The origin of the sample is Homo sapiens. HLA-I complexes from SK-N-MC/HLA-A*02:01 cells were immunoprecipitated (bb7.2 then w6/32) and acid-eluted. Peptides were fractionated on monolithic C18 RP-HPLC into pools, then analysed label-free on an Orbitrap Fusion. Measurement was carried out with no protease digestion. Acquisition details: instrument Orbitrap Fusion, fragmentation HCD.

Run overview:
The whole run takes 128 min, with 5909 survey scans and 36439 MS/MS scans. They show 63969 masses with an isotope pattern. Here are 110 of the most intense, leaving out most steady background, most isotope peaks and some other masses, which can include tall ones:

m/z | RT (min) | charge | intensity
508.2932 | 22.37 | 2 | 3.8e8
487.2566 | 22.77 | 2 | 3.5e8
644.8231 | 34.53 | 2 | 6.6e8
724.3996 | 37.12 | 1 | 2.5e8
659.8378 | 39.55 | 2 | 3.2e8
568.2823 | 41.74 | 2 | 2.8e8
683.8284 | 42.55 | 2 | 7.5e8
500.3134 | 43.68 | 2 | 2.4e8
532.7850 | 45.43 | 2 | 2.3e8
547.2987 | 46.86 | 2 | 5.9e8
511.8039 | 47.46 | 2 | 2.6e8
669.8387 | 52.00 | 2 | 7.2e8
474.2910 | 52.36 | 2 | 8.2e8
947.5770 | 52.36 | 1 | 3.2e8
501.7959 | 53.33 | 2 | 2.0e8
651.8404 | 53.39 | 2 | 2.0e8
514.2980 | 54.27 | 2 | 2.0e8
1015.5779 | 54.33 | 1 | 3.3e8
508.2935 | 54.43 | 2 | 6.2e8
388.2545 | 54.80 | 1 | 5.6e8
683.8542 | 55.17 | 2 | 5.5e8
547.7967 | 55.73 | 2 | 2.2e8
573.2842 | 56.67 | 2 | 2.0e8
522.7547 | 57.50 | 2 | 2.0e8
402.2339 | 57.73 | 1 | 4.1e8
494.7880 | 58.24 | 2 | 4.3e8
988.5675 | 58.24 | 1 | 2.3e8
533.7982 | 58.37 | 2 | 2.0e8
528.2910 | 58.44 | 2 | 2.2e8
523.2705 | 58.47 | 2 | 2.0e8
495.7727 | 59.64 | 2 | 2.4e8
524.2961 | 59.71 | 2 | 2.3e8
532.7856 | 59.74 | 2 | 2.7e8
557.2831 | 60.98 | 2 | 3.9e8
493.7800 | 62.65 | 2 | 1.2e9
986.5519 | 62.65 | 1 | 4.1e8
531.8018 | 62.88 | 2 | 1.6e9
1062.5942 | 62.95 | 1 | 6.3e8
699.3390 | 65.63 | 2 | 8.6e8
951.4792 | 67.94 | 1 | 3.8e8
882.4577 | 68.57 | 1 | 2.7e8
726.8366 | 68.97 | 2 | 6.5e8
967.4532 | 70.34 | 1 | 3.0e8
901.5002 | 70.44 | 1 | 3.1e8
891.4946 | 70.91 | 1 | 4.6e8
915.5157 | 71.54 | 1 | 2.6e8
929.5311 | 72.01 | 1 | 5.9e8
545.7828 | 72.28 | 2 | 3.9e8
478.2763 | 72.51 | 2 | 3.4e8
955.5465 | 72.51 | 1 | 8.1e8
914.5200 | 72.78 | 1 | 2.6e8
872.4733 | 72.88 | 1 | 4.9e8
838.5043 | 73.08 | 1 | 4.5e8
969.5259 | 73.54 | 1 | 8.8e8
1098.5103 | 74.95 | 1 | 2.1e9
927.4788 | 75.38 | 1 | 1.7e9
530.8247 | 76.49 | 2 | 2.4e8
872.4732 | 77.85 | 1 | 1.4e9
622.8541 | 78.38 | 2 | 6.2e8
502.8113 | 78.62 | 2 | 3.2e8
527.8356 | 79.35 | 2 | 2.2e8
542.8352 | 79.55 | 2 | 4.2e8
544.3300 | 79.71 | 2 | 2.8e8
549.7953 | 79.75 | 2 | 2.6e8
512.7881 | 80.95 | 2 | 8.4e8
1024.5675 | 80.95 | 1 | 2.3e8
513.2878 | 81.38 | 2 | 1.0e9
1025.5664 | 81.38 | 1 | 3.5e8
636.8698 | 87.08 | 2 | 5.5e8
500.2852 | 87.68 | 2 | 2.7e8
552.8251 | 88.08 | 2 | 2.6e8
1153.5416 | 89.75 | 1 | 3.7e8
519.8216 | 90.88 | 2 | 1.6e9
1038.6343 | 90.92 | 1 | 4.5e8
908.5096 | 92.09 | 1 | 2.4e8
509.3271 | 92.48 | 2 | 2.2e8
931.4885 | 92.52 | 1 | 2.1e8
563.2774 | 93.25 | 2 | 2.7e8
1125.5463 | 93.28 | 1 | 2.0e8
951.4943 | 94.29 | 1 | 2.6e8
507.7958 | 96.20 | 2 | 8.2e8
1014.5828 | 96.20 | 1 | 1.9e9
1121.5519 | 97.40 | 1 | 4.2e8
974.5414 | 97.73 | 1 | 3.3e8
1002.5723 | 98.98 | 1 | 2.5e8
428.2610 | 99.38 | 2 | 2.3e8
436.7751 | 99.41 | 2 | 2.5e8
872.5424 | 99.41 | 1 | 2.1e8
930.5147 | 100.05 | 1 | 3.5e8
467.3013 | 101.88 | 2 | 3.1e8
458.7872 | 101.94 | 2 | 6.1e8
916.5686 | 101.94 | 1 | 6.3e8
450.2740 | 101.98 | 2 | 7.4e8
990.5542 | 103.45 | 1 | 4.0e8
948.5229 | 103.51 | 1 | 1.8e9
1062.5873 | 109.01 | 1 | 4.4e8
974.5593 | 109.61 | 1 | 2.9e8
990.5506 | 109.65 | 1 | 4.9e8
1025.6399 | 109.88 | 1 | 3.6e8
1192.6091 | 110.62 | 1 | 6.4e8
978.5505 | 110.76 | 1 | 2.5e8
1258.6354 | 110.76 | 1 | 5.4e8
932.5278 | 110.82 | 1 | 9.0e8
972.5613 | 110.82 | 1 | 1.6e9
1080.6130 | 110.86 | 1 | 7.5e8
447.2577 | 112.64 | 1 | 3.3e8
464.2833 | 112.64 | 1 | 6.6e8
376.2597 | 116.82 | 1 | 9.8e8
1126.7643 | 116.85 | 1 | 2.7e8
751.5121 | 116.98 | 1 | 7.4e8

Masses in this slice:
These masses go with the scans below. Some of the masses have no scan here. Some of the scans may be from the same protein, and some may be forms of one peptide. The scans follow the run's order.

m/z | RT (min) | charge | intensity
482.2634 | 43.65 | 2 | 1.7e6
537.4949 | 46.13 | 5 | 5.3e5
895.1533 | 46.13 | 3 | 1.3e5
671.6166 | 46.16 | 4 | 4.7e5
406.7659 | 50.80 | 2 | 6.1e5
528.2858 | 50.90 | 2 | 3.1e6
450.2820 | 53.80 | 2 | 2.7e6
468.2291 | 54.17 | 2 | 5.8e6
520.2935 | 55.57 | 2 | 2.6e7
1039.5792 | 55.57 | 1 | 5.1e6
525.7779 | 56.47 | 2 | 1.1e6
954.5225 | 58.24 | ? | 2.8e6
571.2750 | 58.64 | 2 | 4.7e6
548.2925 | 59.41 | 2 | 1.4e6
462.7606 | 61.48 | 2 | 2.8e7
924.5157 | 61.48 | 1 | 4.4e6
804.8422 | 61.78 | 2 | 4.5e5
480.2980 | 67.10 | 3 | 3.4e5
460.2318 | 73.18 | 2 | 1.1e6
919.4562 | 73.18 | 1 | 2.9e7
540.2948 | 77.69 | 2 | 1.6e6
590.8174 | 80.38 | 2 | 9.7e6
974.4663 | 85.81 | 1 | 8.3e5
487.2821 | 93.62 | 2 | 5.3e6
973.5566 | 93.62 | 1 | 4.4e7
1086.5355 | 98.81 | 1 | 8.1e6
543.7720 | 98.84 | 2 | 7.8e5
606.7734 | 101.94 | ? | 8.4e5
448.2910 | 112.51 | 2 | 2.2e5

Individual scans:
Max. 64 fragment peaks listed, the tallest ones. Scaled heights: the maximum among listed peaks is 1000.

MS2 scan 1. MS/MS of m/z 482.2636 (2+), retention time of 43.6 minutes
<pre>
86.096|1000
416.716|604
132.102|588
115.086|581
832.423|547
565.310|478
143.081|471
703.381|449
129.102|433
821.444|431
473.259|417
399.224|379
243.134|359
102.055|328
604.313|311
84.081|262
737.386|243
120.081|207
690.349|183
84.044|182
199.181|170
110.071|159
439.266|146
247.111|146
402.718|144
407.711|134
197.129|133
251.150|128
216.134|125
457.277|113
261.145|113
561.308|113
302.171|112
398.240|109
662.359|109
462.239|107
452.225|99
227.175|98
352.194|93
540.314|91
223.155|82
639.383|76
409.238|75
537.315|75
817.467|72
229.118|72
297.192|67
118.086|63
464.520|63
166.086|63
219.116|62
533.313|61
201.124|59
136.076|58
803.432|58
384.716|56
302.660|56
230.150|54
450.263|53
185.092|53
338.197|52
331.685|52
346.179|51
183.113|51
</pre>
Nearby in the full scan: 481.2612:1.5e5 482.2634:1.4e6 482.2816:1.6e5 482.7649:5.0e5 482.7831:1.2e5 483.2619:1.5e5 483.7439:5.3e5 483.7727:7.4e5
What each peak is: 132.10 -> y_1 +L, 261.15 -> y_2 +E, 821.44 -> y_7, 143.08 -> b_2 +AA, 457.28 -> b_5 +SKV, 604.31 -> b_6 +M(ox), 302.66 -> b_6++, 703.38 -> b_7 +V, 352.19 -> b_7++, 832.42 -> b_8 +E, 416.72 -> b_8++, 243.13 -> y_2-H2O, 803.43 -> y_7-H2O, 439.27 -> b_5-H2O, 540.31 -> b_6-CH4SO, 639.38 -> b_7-CH4SO, 407.71 -> b_8-H2O++, 115.09 -> a_2, 450.26 -> p-CH4SO++, 473.26 -> p-H2O++, 201.12 -> internal VE-CO, 216.13 -> internal SK, 219.12 -> internal VM(ox)-CO, 229.12 -> internal VE, 247.11 -> internal VM(ox), 346.18 -> internal VM(ox)V, 462.24 -> internal SKVM(ox), 84.04 -> E-H2O immonium, 84.08 -> K-NH3 immonium, 86.10 -> L/I immonium, 102.06 -> E immonium
Leading candidate: AASKVM(ox)VEL 0.99
Protein: Eukaryotic translation initiation factor 3 subunit M (EIF3M, Q7L2H7)

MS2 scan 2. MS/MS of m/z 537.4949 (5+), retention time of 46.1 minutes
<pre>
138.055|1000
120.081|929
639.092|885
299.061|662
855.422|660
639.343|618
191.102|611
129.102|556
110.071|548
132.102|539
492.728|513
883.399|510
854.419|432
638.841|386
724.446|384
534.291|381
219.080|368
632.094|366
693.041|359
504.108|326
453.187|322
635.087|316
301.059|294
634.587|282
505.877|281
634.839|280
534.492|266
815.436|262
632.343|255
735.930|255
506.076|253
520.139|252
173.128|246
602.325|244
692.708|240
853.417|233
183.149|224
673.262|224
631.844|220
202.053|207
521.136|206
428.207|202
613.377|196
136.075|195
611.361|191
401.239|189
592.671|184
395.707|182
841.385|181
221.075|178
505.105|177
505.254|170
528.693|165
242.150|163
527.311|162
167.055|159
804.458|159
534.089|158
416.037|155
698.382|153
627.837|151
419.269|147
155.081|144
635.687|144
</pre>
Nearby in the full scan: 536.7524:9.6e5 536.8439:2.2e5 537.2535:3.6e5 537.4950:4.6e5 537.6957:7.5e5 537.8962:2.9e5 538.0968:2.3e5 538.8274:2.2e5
What each peak is: 132.10 -> y_1 +L, 242.15 -> b_2 +IQ, 724.45 -> b_6, 419.27 -> b_7++ +I, 735.93 -> b_12++, 804.46 -> b_13++ +H, 592.67 -> b_15+++ +PA, 635.69 -> b_16+++ +E, 692.71 -> b_18+++ +NG, 534.09 -> p-NH3^5, 110.07 -> H immonium, 120.08 -> F immonium, 136.08 -> Y immonium, 534.29 -> p-NH3^5 isotope, 534.49 -> p-NH3^5 2nd isotope, 693.04 -> b_18+++ isotope
Leading candidate: IQRTPKIQVYSRHPAENGKSNFL 0.90
Protein: Beta-2-microglobulin (B2M, P61769)

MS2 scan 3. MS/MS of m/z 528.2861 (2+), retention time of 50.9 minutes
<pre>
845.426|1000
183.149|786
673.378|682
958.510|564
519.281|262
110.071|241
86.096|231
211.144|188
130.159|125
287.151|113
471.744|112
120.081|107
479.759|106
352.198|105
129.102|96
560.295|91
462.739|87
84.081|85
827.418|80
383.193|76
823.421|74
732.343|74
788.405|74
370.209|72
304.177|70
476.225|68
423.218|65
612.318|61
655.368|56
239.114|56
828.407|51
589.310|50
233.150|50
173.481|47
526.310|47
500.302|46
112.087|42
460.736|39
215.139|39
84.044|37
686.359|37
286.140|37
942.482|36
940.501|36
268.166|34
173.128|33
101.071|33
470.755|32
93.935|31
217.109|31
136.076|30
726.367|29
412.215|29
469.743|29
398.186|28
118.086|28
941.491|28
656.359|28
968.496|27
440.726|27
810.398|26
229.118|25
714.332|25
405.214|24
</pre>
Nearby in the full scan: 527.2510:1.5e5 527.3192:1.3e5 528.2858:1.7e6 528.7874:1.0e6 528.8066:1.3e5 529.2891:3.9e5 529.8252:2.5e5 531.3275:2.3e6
What each peak is: 233.15 -> y_2 +TI, 370.21 -> y_3 +H, 526.31 -> y_4 +R, 673.38 -> y_5 +F, 788.41 -> y_6 +D, 845.43 -> y_7 +G, 423.22 -> y_7++, 958.51 -> y_8 +L, 479.76 -> y_8++, 211.14 -> b_2 +PL, 268.17 -> b_3 +G, 383.19 -> b_4 +D, 686.36 -> b_6 +FR, 823.42 -> b_7 +H, 412.22 -> b_7++, 462.74 -> b_8++ +T, 215.14 -> y_2-H2O, 352.20 -> y_3-H2O, 655.37 -> y_5-H2O, 827.42 -> y_7-H2O, 828.41 -> y_7-NH3, 940.50 -> y_8-H2O, 941.49 -> y_8-NH3, 470.76 -> y_8-H2O++, 183.15 -> a_2, 519.28 -> p-H2O++, 239.11 -> internal HT, 286.14 -> internal LGD, 304.18 -> internal FR, 476.23 -> internal GDFR, 86.10 -> L/I immonium, 110.07 -> H immonium, 112.09 -> R-NH3 immonium, 120.08 -> F immonium
Leading candidate: PLGDFRHTI 0.50; PLGDFRHTL 0.50
The I/L forms fit the peaks equally well.
Protein: Cdc42 effector protein 2 (CDC42EP2, O14613) (or a close relative)

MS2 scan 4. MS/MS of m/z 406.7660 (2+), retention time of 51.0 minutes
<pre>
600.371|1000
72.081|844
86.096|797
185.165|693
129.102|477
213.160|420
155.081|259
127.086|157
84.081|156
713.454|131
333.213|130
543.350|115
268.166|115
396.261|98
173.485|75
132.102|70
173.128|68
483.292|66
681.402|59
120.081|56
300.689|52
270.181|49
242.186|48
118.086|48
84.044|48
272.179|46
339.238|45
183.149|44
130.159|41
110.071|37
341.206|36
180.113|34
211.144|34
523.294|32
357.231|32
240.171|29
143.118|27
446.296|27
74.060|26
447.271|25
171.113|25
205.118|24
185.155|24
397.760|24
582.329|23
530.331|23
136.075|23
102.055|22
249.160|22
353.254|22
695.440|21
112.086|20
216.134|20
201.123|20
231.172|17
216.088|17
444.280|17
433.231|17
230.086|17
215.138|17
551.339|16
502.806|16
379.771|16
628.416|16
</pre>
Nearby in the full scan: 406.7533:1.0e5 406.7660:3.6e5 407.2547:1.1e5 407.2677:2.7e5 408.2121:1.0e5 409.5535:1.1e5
What each peak is: 118.09 -> y_1 +V, 205.12 -> y_2 +S, 333.21 -> y_3 +K, 446.30 -> y_4 +L, 543.35 -> y_5 +P, 272.18 -> y_5++, 600.37 -> y_6 +G, 300.69 -> y_6++, 713.45 -> y_7 +L, 357.23 -> y_7++, 213.16 -> b_2 +VL, 270.18 -> b_3 +G, 695.44 -> b_7, 215.14 -> y_4-NH3++, 185.17 -> a_2, 242.19 -> a_3, 397.76 -> p-H2O++, 127.09 -> internal GP-CO, 143.12 -> internal LG-CO, 155.08 -> internal GP, 171.11 -> internal LG, 183.15 -> internal PL-CO, 211.14 -> internal PL, 216.13 -> internal KS, 268.17 -> internal LGP, 339.24 -> internal PLK, 396.26 -> internal GPLK, 72.08 -> V immonium, 84.08 -> K-NH3 immonium, 86.10 -> L/I immonium
Leading candidate: VLGPLKSV 0.99
Protein: BOS complex subunit NOMO1 (NOMO1, Q15155) (or a close relative)

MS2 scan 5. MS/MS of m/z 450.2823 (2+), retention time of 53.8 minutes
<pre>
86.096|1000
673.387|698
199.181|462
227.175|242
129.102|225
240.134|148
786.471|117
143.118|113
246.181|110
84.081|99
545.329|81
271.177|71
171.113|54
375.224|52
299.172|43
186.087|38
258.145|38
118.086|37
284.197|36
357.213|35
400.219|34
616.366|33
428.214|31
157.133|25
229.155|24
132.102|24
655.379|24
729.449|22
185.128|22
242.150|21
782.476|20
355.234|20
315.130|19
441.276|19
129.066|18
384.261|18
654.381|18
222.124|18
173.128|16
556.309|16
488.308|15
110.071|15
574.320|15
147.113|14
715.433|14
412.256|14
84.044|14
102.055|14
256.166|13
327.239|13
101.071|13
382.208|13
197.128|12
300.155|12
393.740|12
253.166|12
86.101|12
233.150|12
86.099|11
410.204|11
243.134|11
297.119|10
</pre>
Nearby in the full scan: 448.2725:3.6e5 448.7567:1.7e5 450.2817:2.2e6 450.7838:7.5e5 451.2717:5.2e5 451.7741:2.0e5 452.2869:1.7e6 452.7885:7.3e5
What each peak is: 118.09 -> y_1 +V, 246.18 -> y_2 +K, 375.22 -> y_3 +E, 488.31 -> y_4 +I, 545.33 -> y_5 +G, 616.37 -> y_6 +A, 673.39 -> y_7 +G, 786.47 -> y_8 +L, 393.74 -> y_8++, 227.18 -> b_2 +LL, 284.20 -> b_3 +G, 355.23 -> b_4 +A, 412.26 -> b_5 +G, 654.38 -> b_7 +IE, 782.48 -> b_8 +K, 229.16 -> y_2-NH3, 357.21 -> y_3-H2O, 655.38 -> y_7-H2O, 199.18 -> a_2, 327.24 -> a_4, 384.26 -> a_5, 441.28 -> p-H2O++, 101.07 -> internal GA-CO, 129.07 -> internal GA, 143.12 -> internal LG-CO, 171.11 -> internal LG, 186.09 -> internal GAG, 240.13 -> internal EK-H2O, 242.15 -> internal LGA, 243.13 -> internal IE, 258.15 -> internal EK, 299.17 -> internal LGAG, 300.16 -> internal GIE, 84.04 -> E-H2O immonium, 84.08 -> K-NH3 immonium, 86.10 -> L/I immonium, 102.06 -> E immonium
Leading candidate: LLGAGIEKV 0.99
Protein: Fizzy-related protein homolog (FZR1, Q9UM11)

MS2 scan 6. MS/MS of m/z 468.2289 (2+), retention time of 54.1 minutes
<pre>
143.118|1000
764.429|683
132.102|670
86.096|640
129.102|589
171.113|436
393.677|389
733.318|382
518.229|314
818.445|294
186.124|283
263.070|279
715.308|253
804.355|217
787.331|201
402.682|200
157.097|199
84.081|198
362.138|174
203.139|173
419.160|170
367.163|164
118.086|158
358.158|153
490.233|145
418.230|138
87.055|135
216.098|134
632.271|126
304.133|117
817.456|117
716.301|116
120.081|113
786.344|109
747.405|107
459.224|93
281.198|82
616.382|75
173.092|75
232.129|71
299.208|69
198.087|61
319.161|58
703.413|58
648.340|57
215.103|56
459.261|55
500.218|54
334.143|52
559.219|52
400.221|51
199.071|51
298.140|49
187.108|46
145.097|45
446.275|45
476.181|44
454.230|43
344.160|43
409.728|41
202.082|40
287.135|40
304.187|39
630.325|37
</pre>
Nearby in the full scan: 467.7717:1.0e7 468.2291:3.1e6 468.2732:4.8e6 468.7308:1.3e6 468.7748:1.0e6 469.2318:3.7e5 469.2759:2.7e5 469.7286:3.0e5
What each peak is: 132.10 -> y_1 +L, 203.14 -> y_2 +A, 304.19 -> y_3 +T, 418.23 -> y_4 +N, 157.10 -> b_2 +GV, 304.13 -> b_3 +M(ox), 419.16 -> b_4 +D, 518.23 -> b_5 +V, 632.27 -> b_6 +N, 733.32 -> b_7 +T, 804.36 -> b_8 +A, 400.22 -> y_4-H2O, 454.23 -> b_5-CH4SO, 500.22 -> b_5-H2O, 715.31 -> b_7-H2O, 786.34 -> b_8-H2O, 787.33 -> b_8-NH3, 129.10 -> a_2, 490.23 -> a_5, 459.22 -> p-H2O++, 145.10 -> internal TA-CO, 173.09 -> internal TA, 187.11 -> internal DV-CO, 198.09 -> internal NT-H2O, 215.10 -> internal DV, 216.10 -> internal NT, 263.07 -> internal M(ox)D, 287.14 -> internal NTA, 362.14 -> internal VM(ox)D, 476.18 -> internal M(ox)DVN, 86.10 -> L/I immonium, 87.06 -> N immonium
Leading candidate: GVM(ox)DVNTAL 0.99
Protein: Small ribosomal subunit protein eS12 (RPS12, P25398)
Apparently also in the isolation window: AVGKIFSNV (2+), giving 118.09 -> y_1, 171.11 -> b_2, 232.13 -> y_2, 319.16 -> y_3, 616.38 -> b_6, 703.41 -> b_7, 764.43 -> y_7, 817.46 -> b_8

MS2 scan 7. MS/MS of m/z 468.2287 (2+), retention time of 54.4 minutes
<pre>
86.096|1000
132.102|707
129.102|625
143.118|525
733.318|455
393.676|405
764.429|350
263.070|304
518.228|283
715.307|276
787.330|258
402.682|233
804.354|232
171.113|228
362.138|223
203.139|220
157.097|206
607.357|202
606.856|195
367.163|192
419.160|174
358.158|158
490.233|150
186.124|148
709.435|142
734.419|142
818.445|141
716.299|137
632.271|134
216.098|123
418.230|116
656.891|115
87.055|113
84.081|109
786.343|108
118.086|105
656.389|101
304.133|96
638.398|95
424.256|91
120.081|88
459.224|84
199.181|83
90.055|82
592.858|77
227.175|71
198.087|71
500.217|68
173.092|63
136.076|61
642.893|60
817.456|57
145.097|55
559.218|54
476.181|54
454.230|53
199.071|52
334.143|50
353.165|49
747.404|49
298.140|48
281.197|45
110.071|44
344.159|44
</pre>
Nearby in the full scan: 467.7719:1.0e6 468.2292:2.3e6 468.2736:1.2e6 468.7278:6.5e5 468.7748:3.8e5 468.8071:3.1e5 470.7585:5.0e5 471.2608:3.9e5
Same precursor as scan 6 and at about the same time. Shared peaks include scan 6's b_4, b_5, b_6, b_7, b_8, y_1, y_2 and y_4.
What each peak is: 132.10 -> y_1 +L, 203.14 -> y_2 +A, 418.23 -> y_4 +NT, 157.10 -> b_2 +GV, 304.13 -> b_3 +M(ox), 419.16 -> b_4 +D, 518.23 -> b_5 +V, 632.27 -> b_6 +N, 733.32 -> b_7 +T, 804.35 -> b_8 +A, 454.23 -> b_5-CH4SO, 500.22 -> b_5-H2O, 715.31 -> b_7-H2O, 786.34 -> b_8-H2O, 787.33 -> b_8-NH3, 129.10 -> a_2, 490.23 -> a_5, 459.22 -> p-H2O++, 145.10 -> internal TA-CO, 173.09 -> internal TA, 198.09 -> internal NT-H2O, 216.10 -> internal NT, 263.07 -> internal M(ox)D, 362.14 -> internal VM(ox)D, 476.18 -> internal M(ox)DVN, 86.10 -> L/I immonium, 87.06 -> N immonium
Leading candidate: GVM(ox)DVNTAL 0.99
Protein: Small ribosomal subunit protein eS12 (RPS12, P25398)

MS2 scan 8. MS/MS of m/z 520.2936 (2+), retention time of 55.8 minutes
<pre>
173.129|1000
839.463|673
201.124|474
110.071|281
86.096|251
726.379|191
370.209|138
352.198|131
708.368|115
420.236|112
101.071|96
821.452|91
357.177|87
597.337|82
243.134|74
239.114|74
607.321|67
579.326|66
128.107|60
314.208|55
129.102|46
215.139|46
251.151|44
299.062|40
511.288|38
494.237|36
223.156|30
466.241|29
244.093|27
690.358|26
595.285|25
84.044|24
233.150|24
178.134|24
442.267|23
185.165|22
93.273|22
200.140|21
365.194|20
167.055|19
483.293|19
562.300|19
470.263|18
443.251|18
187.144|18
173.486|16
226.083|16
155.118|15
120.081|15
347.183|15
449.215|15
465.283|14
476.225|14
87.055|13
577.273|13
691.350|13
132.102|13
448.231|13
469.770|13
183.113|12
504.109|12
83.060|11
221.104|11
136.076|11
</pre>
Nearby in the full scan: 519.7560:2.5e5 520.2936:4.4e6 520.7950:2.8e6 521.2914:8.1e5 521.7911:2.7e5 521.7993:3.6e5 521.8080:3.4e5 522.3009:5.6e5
What each peak is: 132.10 -> y_1 +I, 233.15 -> y_2 +T, 370.21 -> y_3 +H, 483.29 -> y_4 +I, 597.34 -> y_5 +N, 726.38 -> y_6 +E, 839.46 -> y_7 +I, 420.24 -> y_7++, 469.77 -> y_8++ +V, 201.12 -> b_2 +TV, 314.21 -> b_3 +I, 443.25 -> b_4 +E, 215.14 -> y_2-H2O, 352.20 -> y_3-H2O, 465.28 -> y_4-H2O, 579.33 -> y_5-H2O, 708.37 -> y_6-H2O, 821.45 -> y_7-H2O, 183.11 -> b_2-H2O, 173.13 -> a_2, 511.29 -> p-H2O++, 221.10 -> internal HT-H2O, 223.16 -> internal IH-CO, 226.08 -> internal EN-H2O, 239.11 -> internal HT, 243.13 -> internal IE, 244.09 -> internal EN, 251.15 -> internal IH, 357.18 -> internal IEN, 365.19 -> internal NIH, 466.24 -> internal NIHT, 470.26 -> internal IENI, 494.24 -> internal ENIH, 84.04 -> E-H2O immonium, 86.10 -> L/I immonium, 87.06 -> N immonium, 110.07 -> H immonium
Leading candidate: TVIENIHTI 0.99
Protein: Ubiquitin carboxyl-terminal hydrolase 24 (USP24, Q9UPU5)

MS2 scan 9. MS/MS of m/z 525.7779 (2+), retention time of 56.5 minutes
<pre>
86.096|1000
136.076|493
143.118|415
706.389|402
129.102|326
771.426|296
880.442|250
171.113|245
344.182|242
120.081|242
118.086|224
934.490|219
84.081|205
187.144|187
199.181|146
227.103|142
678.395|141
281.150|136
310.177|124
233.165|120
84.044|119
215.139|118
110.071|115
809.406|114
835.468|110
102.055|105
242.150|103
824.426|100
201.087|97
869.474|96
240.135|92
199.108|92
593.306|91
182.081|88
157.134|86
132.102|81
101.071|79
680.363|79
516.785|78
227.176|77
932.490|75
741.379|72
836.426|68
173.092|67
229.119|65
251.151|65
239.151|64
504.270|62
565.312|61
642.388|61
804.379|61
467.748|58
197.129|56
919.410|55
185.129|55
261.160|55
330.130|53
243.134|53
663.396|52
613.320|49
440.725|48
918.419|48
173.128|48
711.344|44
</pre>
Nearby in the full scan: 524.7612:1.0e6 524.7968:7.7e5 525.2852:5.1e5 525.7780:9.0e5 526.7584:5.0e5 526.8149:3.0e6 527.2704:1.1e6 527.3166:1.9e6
What each peak is: 182.08 -> y_1 +Y, 310.18 -> y_2 +K, 680.36 -> y_5 +EIQ, 809.41 -> y_6 +E, 880.44 -> y_7 +A, 440.73 -> y_7++, 171.11 -> b_2 +GL, 242.15 -> b_3 +A, 613.32 -> b_6 +EEI, 741.38 -> b_7 +Q, 869.47 -> b_8 +K, 143.12 -> a_2, 330.13 -> internal AEE, 84.04 -> E-H2O immonium, 84.08 -> K-NH3 immonium, 86.10 -> L/I immonium, 101.07 -> Q immonium, 102.06 -> E immonium, 136.08 -> Y immonium
Leading candidate: GLAEEIQKY 0.99
Protein: Biliverdin reductase A (BLVRA, P53004)

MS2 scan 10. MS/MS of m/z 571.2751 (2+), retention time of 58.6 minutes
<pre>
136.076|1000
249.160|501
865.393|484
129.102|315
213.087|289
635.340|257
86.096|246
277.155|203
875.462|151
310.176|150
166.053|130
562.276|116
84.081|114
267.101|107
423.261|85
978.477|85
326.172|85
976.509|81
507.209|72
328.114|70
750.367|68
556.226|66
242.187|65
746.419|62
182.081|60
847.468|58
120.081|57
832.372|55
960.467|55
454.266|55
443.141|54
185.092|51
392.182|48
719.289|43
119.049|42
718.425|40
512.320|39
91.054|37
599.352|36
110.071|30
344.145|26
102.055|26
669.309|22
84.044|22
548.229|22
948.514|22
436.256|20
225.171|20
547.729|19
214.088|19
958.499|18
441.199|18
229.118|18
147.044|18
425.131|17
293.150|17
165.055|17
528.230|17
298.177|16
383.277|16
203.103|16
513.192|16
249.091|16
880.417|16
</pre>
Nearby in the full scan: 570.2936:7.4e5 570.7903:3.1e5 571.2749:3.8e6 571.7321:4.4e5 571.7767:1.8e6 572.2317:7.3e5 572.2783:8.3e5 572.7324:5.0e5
What each peak is: 182.08 -> y_1 +Y, 310.18 -> y_2 +K, 423.26 -> y_3 +L, 635.34 -> y_5 +PD, 750.37 -> y_6 +D, 865.39 -> y_7 +D, 978.48 -> y_8 +L, 277.16 -> b_2 +YL, 392.18 -> b_3 +D, 507.21 -> b_4 +D, 719.29 -> b_6 +PD, 832.37 -> b_7 +L, 960.47 -> b_8 +K, 293.15 -> y_2-NH3, 249.16 -> a_2, 185.09 -> internal DP-CO, 213.09 -> internal DP, 229.12 -> internal LD, 242.19 -> internal LK, 326.17 -> internal PDL, 328.11 -> internal DDP, 344.15 -> internal LDD, 441.20 -> internal LDDP, 443.14 -> internal DDPD, 454.27 -> internal PDLK, 84.08 -> K-NH3 immonium, 86.10 -> L/I immonium, 136.08 -> Y immonium
Leading candidate: YLDDPDLKY 0.99
Protein: DNA (cytosine-5)-methyltransferase 1 (DNMT1, P26358)

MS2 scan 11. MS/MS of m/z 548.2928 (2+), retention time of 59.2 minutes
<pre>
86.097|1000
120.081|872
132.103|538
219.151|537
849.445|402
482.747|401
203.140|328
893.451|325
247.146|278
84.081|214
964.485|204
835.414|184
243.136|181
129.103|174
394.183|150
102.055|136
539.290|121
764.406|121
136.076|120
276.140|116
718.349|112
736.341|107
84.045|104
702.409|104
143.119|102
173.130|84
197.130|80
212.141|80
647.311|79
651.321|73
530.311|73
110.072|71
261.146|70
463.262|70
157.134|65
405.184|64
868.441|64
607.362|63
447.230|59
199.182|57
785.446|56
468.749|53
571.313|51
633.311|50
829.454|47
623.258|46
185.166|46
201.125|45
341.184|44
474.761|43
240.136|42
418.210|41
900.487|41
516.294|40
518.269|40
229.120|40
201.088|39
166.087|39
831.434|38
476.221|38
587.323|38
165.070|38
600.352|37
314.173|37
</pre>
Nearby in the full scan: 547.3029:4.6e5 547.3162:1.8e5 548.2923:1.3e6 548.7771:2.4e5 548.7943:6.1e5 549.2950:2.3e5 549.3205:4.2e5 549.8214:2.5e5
What each peak is: 132.10 -> y_1 +L, 203.14 -> y_2 +A, 702.41 -> y_6, 849.45 -> y_7 +M(ox), 474.76 -> y_8++ +V, 247.15 -> b_2 +FV, 394.18 -> b_3 +M(ox), 651.32 -> b_5 +KE, 764.41 -> b_6 +L, 893.45 -> b_7 +E, 447.23 -> b_7++, 964.49 -> b_8 +A, 482.75 -> b_8++, 314.17 -> y_3-H2O, 785.45 -> y_7-CH4SO, 831.43 -> y_7-H2O, 587.32 -> b_5-CH4SO, 633.31 -> b_5-H2O, 829.45 -> b_7-CH4SO, 900.49 -> b_8-CH4SO, 219.15 -> a_2, 516.29 -> p-CH4SO++, 539.29 -> p-H2O++, 201.09 -> internal EA, 243.14 -> internal EL, 276.14 -> internal M(ox)K, 405.18 -> internal M(ox)KE, 518.27 -> internal M(ox)KEL, 84.05 -> E-H2O immonium, 84.08 -> K-NH3 immonium, 86.10 -> L/I immonium, 102.06 -> E immonium, 120.08 -> F immonium
Leading candidate: FVM(ox)KELEAL 0.99
Protein: Electron transfer flavoprotein regulatory factor 1 (ETFRF1, Q6IPR1)

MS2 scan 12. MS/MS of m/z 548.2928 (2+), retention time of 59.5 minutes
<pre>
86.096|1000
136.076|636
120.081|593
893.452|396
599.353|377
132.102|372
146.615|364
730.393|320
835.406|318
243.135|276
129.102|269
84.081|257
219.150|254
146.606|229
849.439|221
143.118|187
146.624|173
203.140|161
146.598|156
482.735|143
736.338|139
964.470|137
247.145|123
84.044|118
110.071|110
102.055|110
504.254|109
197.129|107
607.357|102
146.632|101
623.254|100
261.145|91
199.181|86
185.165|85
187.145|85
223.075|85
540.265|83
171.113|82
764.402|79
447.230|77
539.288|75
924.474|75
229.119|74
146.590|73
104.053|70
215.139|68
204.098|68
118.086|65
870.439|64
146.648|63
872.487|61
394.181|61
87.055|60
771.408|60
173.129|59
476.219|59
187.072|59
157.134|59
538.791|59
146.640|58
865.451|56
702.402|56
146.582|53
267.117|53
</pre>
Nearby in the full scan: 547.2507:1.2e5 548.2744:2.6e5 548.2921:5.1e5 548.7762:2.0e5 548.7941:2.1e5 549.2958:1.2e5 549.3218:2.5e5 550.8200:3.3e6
Same precursor as scan 11 and at about the same time. The peaks in common include scan 11's b_3, b_6, b_7, b_7++, y_1, y_2, y_6 and y_7.
What each peak is: 132.10 -> y_1 +L, 203.14 -> y_2 +A, 702.40 -> y_6, 849.44 -> y_7 +M(ox), 247.15 -> b_2 +FV, 394.18 -> b_3 +M(ox), 764.40 -> b_6 +KEL, 893.45 -> b_7 +E, 447.23 -> b_7++, 219.15 -> a_2, 865.45 -> a_7, 539.29 -> p-H2O++, 84.04 -> E-H2O immonium, 84.08 -> K-NH3 immonium, 86.10 -> L/I immonium, 102.06 -> E immonium, 104.05 -> M immonium, 120.08 -> F immonium
Leading candidate: FVM(ox)KELEAL 0.98
Protein: Electron transfer flavoprotein regulatory factor 1 (ETFRF1, Q6IPR1)

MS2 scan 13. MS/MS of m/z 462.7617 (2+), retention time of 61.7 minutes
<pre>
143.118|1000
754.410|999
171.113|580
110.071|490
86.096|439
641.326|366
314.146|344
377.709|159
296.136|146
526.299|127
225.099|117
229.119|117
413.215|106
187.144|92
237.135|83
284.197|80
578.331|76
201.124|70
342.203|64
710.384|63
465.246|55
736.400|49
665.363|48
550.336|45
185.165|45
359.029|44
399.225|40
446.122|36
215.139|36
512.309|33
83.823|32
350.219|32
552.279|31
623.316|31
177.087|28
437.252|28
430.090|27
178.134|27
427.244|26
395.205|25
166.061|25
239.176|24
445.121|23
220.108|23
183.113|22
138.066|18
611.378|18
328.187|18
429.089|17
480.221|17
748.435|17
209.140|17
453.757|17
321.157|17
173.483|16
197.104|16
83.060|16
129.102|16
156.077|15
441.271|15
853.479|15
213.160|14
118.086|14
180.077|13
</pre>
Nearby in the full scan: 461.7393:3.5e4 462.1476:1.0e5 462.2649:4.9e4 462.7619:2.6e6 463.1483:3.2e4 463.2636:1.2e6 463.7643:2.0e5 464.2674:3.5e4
What each peak is: 177.09 -> y_2 +SA, 314.15 -> y_3 +H, 413.22 -> y_4 +V, 526.30 -> y_5 +L, 641.33 -> y_6 +D, 754.41 -> y_7 +L, 377.71 -> y_7++, 853.48 -> y_8 +V, 427.24 -> y_8++, 171.11 -> b_2 +AV, 284.20 -> b_3 +L, 399.23 -> b_4 +D, 512.31 -> b_5 +L, 611.38 -> b_6 +V, 748.44 -> b_7 +H, 296.14 -> y_3-H2O, 395.21 -> y_4-H2O, 623.32 -> y_6-H2O, 736.40 -> y_7-H2O, 143.12 -> a_2, 453.76 -> p-H2O++, 185.17 -> internal VL-CO, 197.10 -> internal HS-CO, 201.12 -> internal LD-CO, 209.14 -> internal VH-CO, 213.16 -> internal VL, 225.10 -> internal HS, 229.12 -> internal LD, 237.14 -> internal VH, 328.19 -> internal VLD, 342.20 -> internal LDL, 350.22 -> internal LVH, 437.25 -> internal LVHS, 441.27 -> internal VLDL, 465.25 -> internal DLVH, 86.10 -> L/I immonium, 110.07 -> H immonium
Leading candidate: AVLDLVHSA 0.99
Protein: Cytoplasmic tRNA 2-thiolation protein 1 (CTU1, Q7Z7A3)

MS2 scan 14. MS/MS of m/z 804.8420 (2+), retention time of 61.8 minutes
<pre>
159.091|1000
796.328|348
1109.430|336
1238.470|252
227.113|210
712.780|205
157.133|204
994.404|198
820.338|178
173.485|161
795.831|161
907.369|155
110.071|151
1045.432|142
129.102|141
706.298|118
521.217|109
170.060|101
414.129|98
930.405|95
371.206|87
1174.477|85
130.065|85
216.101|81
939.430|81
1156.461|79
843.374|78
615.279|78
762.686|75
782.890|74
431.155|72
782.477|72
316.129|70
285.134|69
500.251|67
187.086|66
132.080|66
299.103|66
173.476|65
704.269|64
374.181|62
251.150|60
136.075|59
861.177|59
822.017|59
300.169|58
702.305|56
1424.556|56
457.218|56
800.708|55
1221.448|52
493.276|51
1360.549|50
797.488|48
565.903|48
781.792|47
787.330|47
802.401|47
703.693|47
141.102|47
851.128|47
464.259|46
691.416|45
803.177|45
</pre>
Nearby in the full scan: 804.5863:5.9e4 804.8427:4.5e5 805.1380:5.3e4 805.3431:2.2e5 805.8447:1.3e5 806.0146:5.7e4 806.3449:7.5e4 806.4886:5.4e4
What each peak is: 227.11 -> y_2 +HA, 374.18 -> y_3 +F, 521.22 -> y_4 +M(ox), 706.30 -> y_6 +GQ, 820.34 -> y_7 +N, 907.37 -> y_8 +S, 994.40 -> y_9 +S, 1109.43 -> y_10 +D, 1238.47 -> y_11 +E, 1424.56 -> y_12 +W, 712.78 -> y_12++, 371.21 -> b_3 +ALW, 500.25 -> b_4 +E, 615.28 -> b_5 +D, 702.31 -> b_6 +S, 457.22 -> y_4-CH4SO, 843.37 -> y_8-CH4SO, 930.41 -> y_9-CH4SO, 1045.43 -> y_10-CH4SO, 1174.48 -> y_11-CH4SO, 1221.45 -> y_11-NH3, 1360.55 -> y_12-CH4SO, 704.27 -> y_12-NH3++, 157.13 -> a_2, 795.83 -> p-H2O++, 796.33 -> p-NH3++, 285.13 -> internal FH, 300.17 -> internal LW, 316.13 -> internal WE, 431.16 -> internal WED, 110.07 -> H immonium, 159.09 -> W immonium
Leading candidate: ALWEDSSNGQM(ox)FHA 0.99
Protein: DNA (cytosine-5)-methyltransferase 1 (DNMT1, P26358)

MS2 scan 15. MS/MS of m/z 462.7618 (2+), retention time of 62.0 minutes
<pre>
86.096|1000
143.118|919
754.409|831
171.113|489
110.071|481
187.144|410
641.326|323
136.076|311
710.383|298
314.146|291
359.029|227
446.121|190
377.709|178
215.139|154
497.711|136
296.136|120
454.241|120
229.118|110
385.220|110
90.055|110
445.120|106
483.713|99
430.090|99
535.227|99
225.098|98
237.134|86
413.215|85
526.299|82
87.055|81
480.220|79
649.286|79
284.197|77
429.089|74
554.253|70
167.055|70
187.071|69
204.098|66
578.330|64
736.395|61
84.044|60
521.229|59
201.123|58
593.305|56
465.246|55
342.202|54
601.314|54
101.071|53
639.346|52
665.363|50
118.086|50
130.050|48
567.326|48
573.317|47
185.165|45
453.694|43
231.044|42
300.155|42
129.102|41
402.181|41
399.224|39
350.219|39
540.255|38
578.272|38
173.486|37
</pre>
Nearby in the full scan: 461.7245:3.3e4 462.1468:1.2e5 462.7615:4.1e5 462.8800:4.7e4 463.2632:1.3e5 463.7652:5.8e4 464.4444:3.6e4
The same precursor as scan 13 and at about the same time. The peaks in common include that scan's b_3, b_4, y_3, y_4, y_5, y_6, y_7 and y_7++.
What each peak is: 90.06 -> y_1 +A, 314.15 -> y_3 +HS, 413.22 -> y_4 +V, 526.30 -> y_5 +L, 641.33 -> y_6 +D, 754.41 -> y_7 +L, 377.71 -> y_7++, 171.11 -> b_2 +AV, 284.20 -> b_3 +L, 399.22 -> b_4 +D, 296.14 -> y_3-H2O, 736.40 -> y_7-H2O, 143.12 -> a_2, 201.12 -> internal LD-CO, 225.10 -> internal HS, 229.12 -> internal LD, 237.13 -> internal VH, 342.20 -> internal LDL, 350.22 -> internal LVH, 465.25 -> internal DLVH, 86.10 -> L/I immonium, 110.07 -> H immonium
Leading candidate: AVLDLVHSA 0.99
Protein: Cytoplasmic tRNA 2-thiolation protein 1 (CTU1, Q7Z7A3)

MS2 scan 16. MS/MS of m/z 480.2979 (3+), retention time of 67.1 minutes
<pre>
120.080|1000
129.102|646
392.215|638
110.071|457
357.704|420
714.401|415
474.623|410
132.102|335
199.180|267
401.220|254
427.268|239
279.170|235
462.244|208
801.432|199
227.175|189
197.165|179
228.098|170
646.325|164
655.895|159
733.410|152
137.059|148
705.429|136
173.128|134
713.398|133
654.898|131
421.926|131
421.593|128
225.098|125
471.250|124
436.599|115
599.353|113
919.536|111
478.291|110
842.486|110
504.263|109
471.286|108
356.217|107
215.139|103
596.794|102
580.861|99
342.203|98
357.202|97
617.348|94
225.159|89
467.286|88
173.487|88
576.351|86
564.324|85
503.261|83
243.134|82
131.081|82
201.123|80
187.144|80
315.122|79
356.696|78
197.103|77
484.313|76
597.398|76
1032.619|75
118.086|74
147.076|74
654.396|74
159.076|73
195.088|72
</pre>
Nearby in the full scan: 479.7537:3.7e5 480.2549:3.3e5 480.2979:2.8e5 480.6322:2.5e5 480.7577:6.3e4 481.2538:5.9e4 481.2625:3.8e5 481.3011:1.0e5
What each peak is: 132.10 -> y_1 +L, 279.17 -> y_2 +F, 705.43 -> y_7, 842.49 -> y_8 +H, 478.29 -> y_9++ +I, 599.35 -> y_11++ +IE, 655.90 -> y_12++ +L, 484.31 -> b_4, 597.40 -> b_5 +I, 580.86 -> b_11++, 654.40 -> b_12++ +F, 225.16 -> b_2-NH3, 467.29 -> b_4-NH3, 474.62 -> p-NH3+++, 356.22 -> internal LIE, 110.07 -> H immonium, 120.08 -> F immonium
Leading candidate: KLIEIHGKAGLFL 0.99
Protein: BOS complex subunit NOMO1 (NOMO1, Q15155) (or a close relative)

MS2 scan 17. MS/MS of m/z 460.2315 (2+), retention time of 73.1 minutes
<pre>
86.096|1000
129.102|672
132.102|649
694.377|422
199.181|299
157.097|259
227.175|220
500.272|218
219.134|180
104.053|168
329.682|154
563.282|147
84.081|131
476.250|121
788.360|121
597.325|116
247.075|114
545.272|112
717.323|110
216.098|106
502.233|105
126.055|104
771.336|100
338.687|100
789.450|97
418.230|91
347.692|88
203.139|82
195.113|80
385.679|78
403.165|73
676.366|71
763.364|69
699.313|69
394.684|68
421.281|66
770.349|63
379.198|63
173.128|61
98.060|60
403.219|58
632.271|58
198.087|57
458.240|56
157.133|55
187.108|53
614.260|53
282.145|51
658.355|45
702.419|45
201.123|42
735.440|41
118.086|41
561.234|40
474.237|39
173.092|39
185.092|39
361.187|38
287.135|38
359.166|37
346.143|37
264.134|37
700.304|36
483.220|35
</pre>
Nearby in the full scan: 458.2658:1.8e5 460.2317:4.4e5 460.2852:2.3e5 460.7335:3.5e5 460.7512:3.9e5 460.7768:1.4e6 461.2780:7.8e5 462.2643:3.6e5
Against scan 7, the neutral mass is about 15.99 Da lighter. Recurring here: scan 7's b_2, y_1, y_2 and y_4. Moved by the same mass: that scan's b_4 to 403.17, b_5 to 502.23, b_7 to 717.32, b_8 to 788.36.
What each peak is: 132.10 -> y_1 +L, 203.14 -> y_2 +A, 418.23 -> y_4 +NT, 763.36 -> y_7 +MDV, 157.10 -> b_2 +GV, 403.17 -> b_4 +MD, 502.23 -> b_5 +V, 717.32 -> b_7 +NT, 788.36 -> b_8 +A, 500.27 -> y_5-NH3, 699.31 -> b_7-H2O, 770.35 -> b_8-H2O, 771.34 -> b_8-NH3, 129.10 -> a_2, 474.24 -> a_5, 173.09 -> internal TA, 198.09 -> internal NT-H2O, 216.10 -> internal NT, 247.08 -> internal MD, 287.14 -> internal NTA, 346.14 -> internal VMD, 86.10 -> L/I immonium, 104.05 -> M immonium
Leading candidate: GVMDVNTAL 0.99
Protein: Small ribosomal subunit protein eS12 (RPS12, P25398)

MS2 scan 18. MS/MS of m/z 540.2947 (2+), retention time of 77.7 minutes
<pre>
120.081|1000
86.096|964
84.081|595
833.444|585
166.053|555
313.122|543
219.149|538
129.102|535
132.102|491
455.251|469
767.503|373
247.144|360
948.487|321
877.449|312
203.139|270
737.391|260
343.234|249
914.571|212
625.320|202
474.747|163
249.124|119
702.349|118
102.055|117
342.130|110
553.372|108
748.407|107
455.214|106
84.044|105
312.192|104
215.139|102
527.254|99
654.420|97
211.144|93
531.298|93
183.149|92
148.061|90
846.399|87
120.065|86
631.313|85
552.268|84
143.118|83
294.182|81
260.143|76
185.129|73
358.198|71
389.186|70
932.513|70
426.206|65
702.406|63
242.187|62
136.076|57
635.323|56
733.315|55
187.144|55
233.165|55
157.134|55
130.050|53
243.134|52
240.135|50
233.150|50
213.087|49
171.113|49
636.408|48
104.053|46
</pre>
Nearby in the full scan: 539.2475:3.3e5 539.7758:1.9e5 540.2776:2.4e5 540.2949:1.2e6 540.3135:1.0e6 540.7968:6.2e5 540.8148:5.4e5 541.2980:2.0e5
Compared with scan 11, this peptide measures about 16.00 Da lighter. Shared peaks include that scan's b_2, y_1, y_2 and y_6. Shifted by that mass, divided by the ion's charge: scan 11's b_5 to 635.32, b_6 to 748.41, b_7 to 877.45, b_8 to 948.49, b_8++ to 474.75.
What each peak is: 132.10 -> y_1 +L, 203.14 -> y_2 +A, 702.41 -> y_6, 833.44 -> y_7 +M, 932.51 -> y_8 +V, 247.14 -> b_2 +FV, 635.32 -> b_5 +MKE, 748.41 -> b_6 +L, 877.45 -> b_7 +E, 948.49 -> b_8 +A, 474.75 -> b_8++, 185.13 -> y_2-H2O, 219.15 -> a_2, 215.14 -> internal EL-CO, 243.13 -> internal EL, 260.14 -> internal MK, 389.19 -> internal MKE, 84.04 -> E-H2O immonium, 84.08 -> K-NH3 immonium, 86.10 -> L/I immonium, 102.06 -> E immonium, 104.05 -> M immonium, 120.08 -> F immonium
Leading candidate: FVMKELEAL 0.99
Protein: Electron transfer flavoprotein regulatory factor 1 (ETFRF1, Q6IPR1)
Apparently also in the isolation window: KLTPITIFM(ox) (2+), giving 166.05 -> y_1, 242.19 -> b_2, 313.12 -> y_2, 343.23 -> b_3, 426.21 -> y_3, 527.25 -> y_4, 553.37 -> b_5, 654.42 -> b_6, 737.39 -> y_6, 767.50 -> b_7, 914.57 -> b_8

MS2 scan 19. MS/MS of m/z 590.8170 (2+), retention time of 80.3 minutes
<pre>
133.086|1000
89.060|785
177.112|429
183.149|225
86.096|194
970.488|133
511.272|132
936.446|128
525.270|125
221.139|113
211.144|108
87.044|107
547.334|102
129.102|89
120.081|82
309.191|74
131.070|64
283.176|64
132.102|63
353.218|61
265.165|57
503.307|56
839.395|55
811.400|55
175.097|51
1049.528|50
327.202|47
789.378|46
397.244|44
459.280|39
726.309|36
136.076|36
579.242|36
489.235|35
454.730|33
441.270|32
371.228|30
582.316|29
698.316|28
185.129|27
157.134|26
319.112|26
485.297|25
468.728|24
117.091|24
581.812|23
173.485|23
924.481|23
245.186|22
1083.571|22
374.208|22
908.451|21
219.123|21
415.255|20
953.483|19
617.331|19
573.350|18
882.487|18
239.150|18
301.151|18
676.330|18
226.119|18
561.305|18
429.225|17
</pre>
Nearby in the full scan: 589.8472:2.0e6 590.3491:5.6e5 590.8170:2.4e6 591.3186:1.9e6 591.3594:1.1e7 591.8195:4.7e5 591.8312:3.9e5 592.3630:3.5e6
What each peak is: 132.10 -> y_1 +L, 245.19 -> y_2 +I, 970.49 -> y_8, 1083.57 -> y_9 +L, 211.14 -> b_2 +PL, 374.21 -> b_3 +Y, 489.24 -> b_4 +D, 617.33 -> b_5 +K, 789.38 -> b_7 +GD, 936.45 -> b_8 +F, 468.73 -> b_8++, 1049.53 -> b_9 +I, 525.27 -> b_9++, 183.15 -> a_2, 908.45 -> a_8, 581.81 -> p-H2O++, 301.15 -> internal DKG, 86.10 -> L/I immonium, 120.08 -> F immonium, 136.08 -> Y immonium, 582.32 -> p-H2O++ isotope
Leading candidate: PLYDKGDFIL 0.99
Protein: BOS complex subunit NOMO1 (NOMO1, Q15155) (or a close relative)

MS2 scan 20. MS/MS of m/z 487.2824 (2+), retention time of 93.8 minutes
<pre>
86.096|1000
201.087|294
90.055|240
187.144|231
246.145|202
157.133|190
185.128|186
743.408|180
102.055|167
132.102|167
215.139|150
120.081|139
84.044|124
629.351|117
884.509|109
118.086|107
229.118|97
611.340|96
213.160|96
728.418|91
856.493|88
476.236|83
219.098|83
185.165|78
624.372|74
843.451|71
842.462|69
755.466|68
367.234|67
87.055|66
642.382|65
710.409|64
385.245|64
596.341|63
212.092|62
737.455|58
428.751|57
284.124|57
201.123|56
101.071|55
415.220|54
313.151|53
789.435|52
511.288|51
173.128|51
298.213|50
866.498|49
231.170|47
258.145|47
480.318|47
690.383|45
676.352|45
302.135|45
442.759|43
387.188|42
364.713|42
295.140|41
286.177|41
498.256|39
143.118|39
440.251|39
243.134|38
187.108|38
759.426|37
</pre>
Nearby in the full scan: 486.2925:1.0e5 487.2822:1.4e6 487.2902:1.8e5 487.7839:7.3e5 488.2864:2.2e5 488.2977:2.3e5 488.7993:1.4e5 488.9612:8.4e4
What each peak is: 90.06 -> y_1 +A, 219.10 -> y_2 +E, 476.24 -> y_5 +SGL, 676.35 -> y_7 +SL, 789.44 -> y_8 +L, 185.13 -> b_2 +AL, 298.21 -> b_3 +L, 385.25 -> b_4 +S, 642.38 -> b_7 +LSG, 755.47 -> b_8 +L, 884.51 -> b_9 +E, 201.09 -> y_2-H2O, 367.23 -> b_4-H2O, 480.32 -> b_5-H2O, 624.37 -> b_7-H2O, 737.46 -> b_8-H2O, 866.50 -> b_9-H2O, 157.13 -> a_2, 173.13 -> internal LS-CO, 201.12 -> internal LS, 243.13 -> internal LE, 258.15 -> internal LSG, 387.19 -> internal SGLE, 84.04 -> E-H2O immonium, 86.10 -> L/I immonium, 102.06 -> E immonium
Leading candidate: ALLSLSGLEA 0.99
Protein: Beta-2-microglobulin (B2M, P61769)
Apparently also in the isolation window: TLAETLVNL (2+), giving 132.10 -> y_1, 215.14 -> b_2, 246.15 -> y_2, 286.18 -> b_3, 415.22 -> b_4, 629.35 -> b_6, 728.42 -> b_7, 759.43 -> y_7, 842.46 -> b_8

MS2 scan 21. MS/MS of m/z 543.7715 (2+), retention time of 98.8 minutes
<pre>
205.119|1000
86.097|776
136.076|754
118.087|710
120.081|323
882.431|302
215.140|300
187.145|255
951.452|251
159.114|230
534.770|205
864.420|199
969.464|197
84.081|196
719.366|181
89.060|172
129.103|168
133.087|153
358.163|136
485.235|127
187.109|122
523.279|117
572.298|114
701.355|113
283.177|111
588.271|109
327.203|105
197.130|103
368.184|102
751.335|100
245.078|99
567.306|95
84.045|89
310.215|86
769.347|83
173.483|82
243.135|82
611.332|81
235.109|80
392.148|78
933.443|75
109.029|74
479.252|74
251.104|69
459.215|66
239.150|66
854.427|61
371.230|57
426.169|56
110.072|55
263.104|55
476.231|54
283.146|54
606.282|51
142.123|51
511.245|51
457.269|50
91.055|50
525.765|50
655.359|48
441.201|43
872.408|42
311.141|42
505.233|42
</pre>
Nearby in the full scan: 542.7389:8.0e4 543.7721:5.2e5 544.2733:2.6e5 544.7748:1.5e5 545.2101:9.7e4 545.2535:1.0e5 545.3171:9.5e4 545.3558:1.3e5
What each peak is: 118.09 -> y_1 +V, 205.12 -> y_2 +S, 368.18 -> y_3 +Y, 872.41 -> y_7, 215.14 -> b_2 +IT, 457.27 -> b_4 +IE, 572.30 -> b_5 +D, 719.37 -> b_6 +F, 882.43 -> b_7 +Y, 969.46 -> b_8 +S, 187.11 -> y_2-H2O, 197.13 -> b_2-H2O, 310.22 -> b_3-H2O, 701.36 -> b_6-H2O, 864.42 -> b_7-H2O, 951.45 -> b_8-H2O, 187.15 -> a_2, 534.77 -> p-H2O++, 235.11 -> internal DF-CO, 243.14 -> internal IE, 245.08 -> internal ED, 251.10 -> internal YS, 263.10 -> internal DF, 283.15 -> internal FY-CO, 311.14 -> internal FY, 358.16 -> internal IED, 392.15 -> internal EDF, 426.17 -> internal DFY, 459.22 -> internal TIED, 505.23 -> internal IEDF, 84.05 -> E-H2O immonium, 86.10 -> L/I immonium, 120.08 -> F immonium, 136.08 -> Y immonium
Leading candidate: ITIEDFYSV 0.99
Protein: Ubiquitin carboxyl-terminal hydrolase 24 (USP24, Q9UPU5)

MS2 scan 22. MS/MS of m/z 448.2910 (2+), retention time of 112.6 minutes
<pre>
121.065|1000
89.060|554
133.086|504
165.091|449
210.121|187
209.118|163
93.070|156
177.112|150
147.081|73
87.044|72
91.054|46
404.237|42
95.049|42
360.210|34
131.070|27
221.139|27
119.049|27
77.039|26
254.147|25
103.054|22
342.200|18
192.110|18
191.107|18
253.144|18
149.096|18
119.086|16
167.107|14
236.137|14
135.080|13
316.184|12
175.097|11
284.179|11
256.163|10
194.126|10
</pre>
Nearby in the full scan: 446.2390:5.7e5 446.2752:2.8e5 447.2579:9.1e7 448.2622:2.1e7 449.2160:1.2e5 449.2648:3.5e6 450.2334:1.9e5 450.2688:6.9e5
What each peak is: none
Leading candidate: unidentified

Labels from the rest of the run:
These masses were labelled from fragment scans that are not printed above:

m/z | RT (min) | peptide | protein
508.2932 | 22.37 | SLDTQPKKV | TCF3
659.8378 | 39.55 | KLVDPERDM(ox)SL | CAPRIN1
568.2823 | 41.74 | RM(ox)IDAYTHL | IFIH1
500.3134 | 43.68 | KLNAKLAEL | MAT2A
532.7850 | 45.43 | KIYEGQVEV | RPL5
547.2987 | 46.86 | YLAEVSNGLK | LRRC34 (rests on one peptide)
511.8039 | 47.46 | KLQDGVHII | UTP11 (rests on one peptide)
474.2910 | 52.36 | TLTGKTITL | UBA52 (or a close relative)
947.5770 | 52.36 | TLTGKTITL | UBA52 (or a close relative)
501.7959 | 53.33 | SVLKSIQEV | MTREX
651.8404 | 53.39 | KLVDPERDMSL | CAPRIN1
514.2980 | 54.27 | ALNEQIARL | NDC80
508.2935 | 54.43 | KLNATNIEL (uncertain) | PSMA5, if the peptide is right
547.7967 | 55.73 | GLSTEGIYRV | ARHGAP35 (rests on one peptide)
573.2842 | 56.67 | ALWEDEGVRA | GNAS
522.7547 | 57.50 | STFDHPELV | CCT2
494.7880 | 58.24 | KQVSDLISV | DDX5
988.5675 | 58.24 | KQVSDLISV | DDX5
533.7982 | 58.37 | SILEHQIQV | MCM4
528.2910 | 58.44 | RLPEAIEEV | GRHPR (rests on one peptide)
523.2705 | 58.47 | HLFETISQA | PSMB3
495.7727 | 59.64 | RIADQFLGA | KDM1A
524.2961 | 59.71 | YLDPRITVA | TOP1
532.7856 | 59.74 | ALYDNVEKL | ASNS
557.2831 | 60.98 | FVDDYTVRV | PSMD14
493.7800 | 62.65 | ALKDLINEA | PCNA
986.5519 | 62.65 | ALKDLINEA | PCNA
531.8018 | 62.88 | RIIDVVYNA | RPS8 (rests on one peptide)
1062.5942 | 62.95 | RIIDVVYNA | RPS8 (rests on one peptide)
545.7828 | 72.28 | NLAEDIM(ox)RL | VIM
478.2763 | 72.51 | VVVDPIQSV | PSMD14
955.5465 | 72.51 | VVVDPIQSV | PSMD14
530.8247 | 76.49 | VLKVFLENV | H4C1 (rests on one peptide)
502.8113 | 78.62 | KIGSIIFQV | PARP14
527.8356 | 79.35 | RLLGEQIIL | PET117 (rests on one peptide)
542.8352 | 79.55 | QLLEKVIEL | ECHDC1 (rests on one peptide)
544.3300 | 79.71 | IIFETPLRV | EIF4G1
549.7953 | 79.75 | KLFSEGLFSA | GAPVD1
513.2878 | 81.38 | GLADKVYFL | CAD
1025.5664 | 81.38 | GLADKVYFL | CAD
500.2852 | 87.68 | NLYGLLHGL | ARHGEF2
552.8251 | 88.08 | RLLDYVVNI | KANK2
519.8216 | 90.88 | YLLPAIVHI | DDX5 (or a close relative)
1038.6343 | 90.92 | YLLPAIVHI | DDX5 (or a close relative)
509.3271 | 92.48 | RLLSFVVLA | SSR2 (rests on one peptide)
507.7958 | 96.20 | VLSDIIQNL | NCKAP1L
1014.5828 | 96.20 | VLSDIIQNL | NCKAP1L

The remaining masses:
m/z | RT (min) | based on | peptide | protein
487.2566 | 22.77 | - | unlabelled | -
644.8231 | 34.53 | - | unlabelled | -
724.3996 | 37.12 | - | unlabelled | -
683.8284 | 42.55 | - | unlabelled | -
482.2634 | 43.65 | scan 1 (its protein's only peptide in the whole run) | AASKVM(ox)VEL | EIF3M (rests on one peptide)
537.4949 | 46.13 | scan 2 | IQRTPKIQVYSRHPAENGKSNFL | B2M
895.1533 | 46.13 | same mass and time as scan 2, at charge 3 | IQRTPKIQVYSRHPAENGKSNFL | B2M
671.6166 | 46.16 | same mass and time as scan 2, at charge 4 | IQRTPKIQVYSRHPAENGKSNFL | B2M
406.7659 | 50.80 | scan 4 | VLGPLKSV | NOMO1 (or a close relative)
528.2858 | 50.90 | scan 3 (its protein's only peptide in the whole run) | PLGDFRHTI (I or L uncertain) | CDC42EP2 (or a close relative) (rests on one peptide)
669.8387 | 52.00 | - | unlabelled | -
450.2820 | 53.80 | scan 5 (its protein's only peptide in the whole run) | LLGAGIEKV | FZR1 (rests on one peptide)
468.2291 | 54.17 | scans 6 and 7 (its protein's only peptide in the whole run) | GVM(ox)DVNTAL | RPS12 (rests on one peptide)
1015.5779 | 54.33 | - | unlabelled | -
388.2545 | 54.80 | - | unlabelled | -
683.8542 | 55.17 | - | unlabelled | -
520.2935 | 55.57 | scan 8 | TVIENIHTI | USP24
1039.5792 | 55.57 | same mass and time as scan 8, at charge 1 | TVIENIHTI | USP24
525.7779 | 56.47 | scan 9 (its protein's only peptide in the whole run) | GLAEEIQKY | BLVRA (rests on one peptide)
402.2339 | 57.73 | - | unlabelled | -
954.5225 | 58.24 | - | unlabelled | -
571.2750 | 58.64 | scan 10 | YLDDPDLKY | DNMT1
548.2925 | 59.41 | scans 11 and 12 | FVM(ox)KELEAL | ETFRF1
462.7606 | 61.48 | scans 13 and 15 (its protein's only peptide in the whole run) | AVLDLVHSA | CTU1 (rests on one peptide)
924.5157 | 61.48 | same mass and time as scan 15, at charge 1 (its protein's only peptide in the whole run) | AVLDLVHSA | CTU1 (rests on one peptide)
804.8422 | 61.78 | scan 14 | ALWEDSSNGQM(ox)FHA | DNMT1
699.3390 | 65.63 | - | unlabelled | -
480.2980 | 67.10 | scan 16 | KLIEIHGKAGLFL | NOMO1 (or a close relative)
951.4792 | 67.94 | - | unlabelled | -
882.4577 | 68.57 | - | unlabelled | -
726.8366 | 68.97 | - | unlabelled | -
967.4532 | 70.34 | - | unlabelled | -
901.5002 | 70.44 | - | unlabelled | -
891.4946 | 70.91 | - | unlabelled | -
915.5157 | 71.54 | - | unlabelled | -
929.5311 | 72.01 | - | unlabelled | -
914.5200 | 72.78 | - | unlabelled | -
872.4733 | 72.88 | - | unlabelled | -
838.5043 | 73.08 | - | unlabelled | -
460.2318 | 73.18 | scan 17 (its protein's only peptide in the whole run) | GVMDVNTAL | RPS12 (rests on one peptide)
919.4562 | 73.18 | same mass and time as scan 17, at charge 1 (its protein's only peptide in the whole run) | GVMDVNTAL | RPS12 (rests on one peptide)
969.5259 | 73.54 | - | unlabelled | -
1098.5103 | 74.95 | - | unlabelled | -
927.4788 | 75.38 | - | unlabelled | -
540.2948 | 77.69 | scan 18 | FVMKELEAL | ETFRF1
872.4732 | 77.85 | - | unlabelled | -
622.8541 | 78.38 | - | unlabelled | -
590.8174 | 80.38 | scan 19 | PLYDKGDFIL | NOMO1 (or a close relative)
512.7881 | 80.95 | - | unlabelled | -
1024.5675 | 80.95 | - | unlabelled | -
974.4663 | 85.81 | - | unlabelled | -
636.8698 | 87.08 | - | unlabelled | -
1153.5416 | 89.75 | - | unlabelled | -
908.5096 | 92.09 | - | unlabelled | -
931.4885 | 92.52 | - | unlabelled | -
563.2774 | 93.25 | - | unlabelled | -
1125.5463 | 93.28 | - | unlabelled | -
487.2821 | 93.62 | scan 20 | ALLSLSGLEA | B2M
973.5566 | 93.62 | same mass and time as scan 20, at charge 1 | ALLSLSGLEA | B2M
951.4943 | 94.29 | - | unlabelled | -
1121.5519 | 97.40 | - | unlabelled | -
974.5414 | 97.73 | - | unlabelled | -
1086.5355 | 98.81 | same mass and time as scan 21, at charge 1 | ITIEDFYSV | USP24
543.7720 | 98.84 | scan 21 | ITIEDFYSV | USP24
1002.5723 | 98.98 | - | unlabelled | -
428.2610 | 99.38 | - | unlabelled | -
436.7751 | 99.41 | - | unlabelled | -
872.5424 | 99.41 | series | probably an ethoxylated polymer, in a series 44.026 Da apart in neutral mass | -
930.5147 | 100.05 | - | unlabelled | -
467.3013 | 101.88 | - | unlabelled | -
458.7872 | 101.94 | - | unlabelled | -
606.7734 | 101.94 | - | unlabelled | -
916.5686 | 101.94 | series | probably an ethoxylated polymer, in a series 44.026 Da apart in neutral mass | -
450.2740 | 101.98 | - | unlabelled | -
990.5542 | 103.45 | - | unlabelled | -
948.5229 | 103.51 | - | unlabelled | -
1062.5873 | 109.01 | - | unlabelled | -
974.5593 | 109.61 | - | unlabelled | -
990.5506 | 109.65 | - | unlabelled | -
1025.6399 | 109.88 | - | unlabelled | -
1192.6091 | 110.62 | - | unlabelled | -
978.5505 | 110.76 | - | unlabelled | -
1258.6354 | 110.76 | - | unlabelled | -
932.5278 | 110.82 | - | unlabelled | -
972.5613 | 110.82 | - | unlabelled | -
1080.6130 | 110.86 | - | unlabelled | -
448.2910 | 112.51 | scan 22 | unlabelled | -
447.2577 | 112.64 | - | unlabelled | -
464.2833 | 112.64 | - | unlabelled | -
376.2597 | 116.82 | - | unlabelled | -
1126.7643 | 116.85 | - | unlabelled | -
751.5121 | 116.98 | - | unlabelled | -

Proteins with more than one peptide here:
- Scans 2 and 20: 2 peptides of Beta-2-microglobulin (B2M, P61769). These scans cover residues 11-43 of its 119 residues.
- Scans 4, 16 and 19: 3 peptides of BOS complex subunit NOMO1 (NOMO1, Q15155). These scans cover residues 81-90, 695-702 and 791-803 of its 1222 residues. Each could also come from a close relative.
- Scans 8 and 21: 2 peptides of Ubiquitin carboxyl-terminal hydrolase 24 (USP24, Q9UPU5). These scans cover residues 488-496 and 936-944 of its 2620 residues.
- Scans 10 and 14: 2 peptides of DNA (cytosine-5)-methyltransferase 1 (DNMT1, P26358). These scans cover residues 359-367 and 781-794 of its 1616 residues.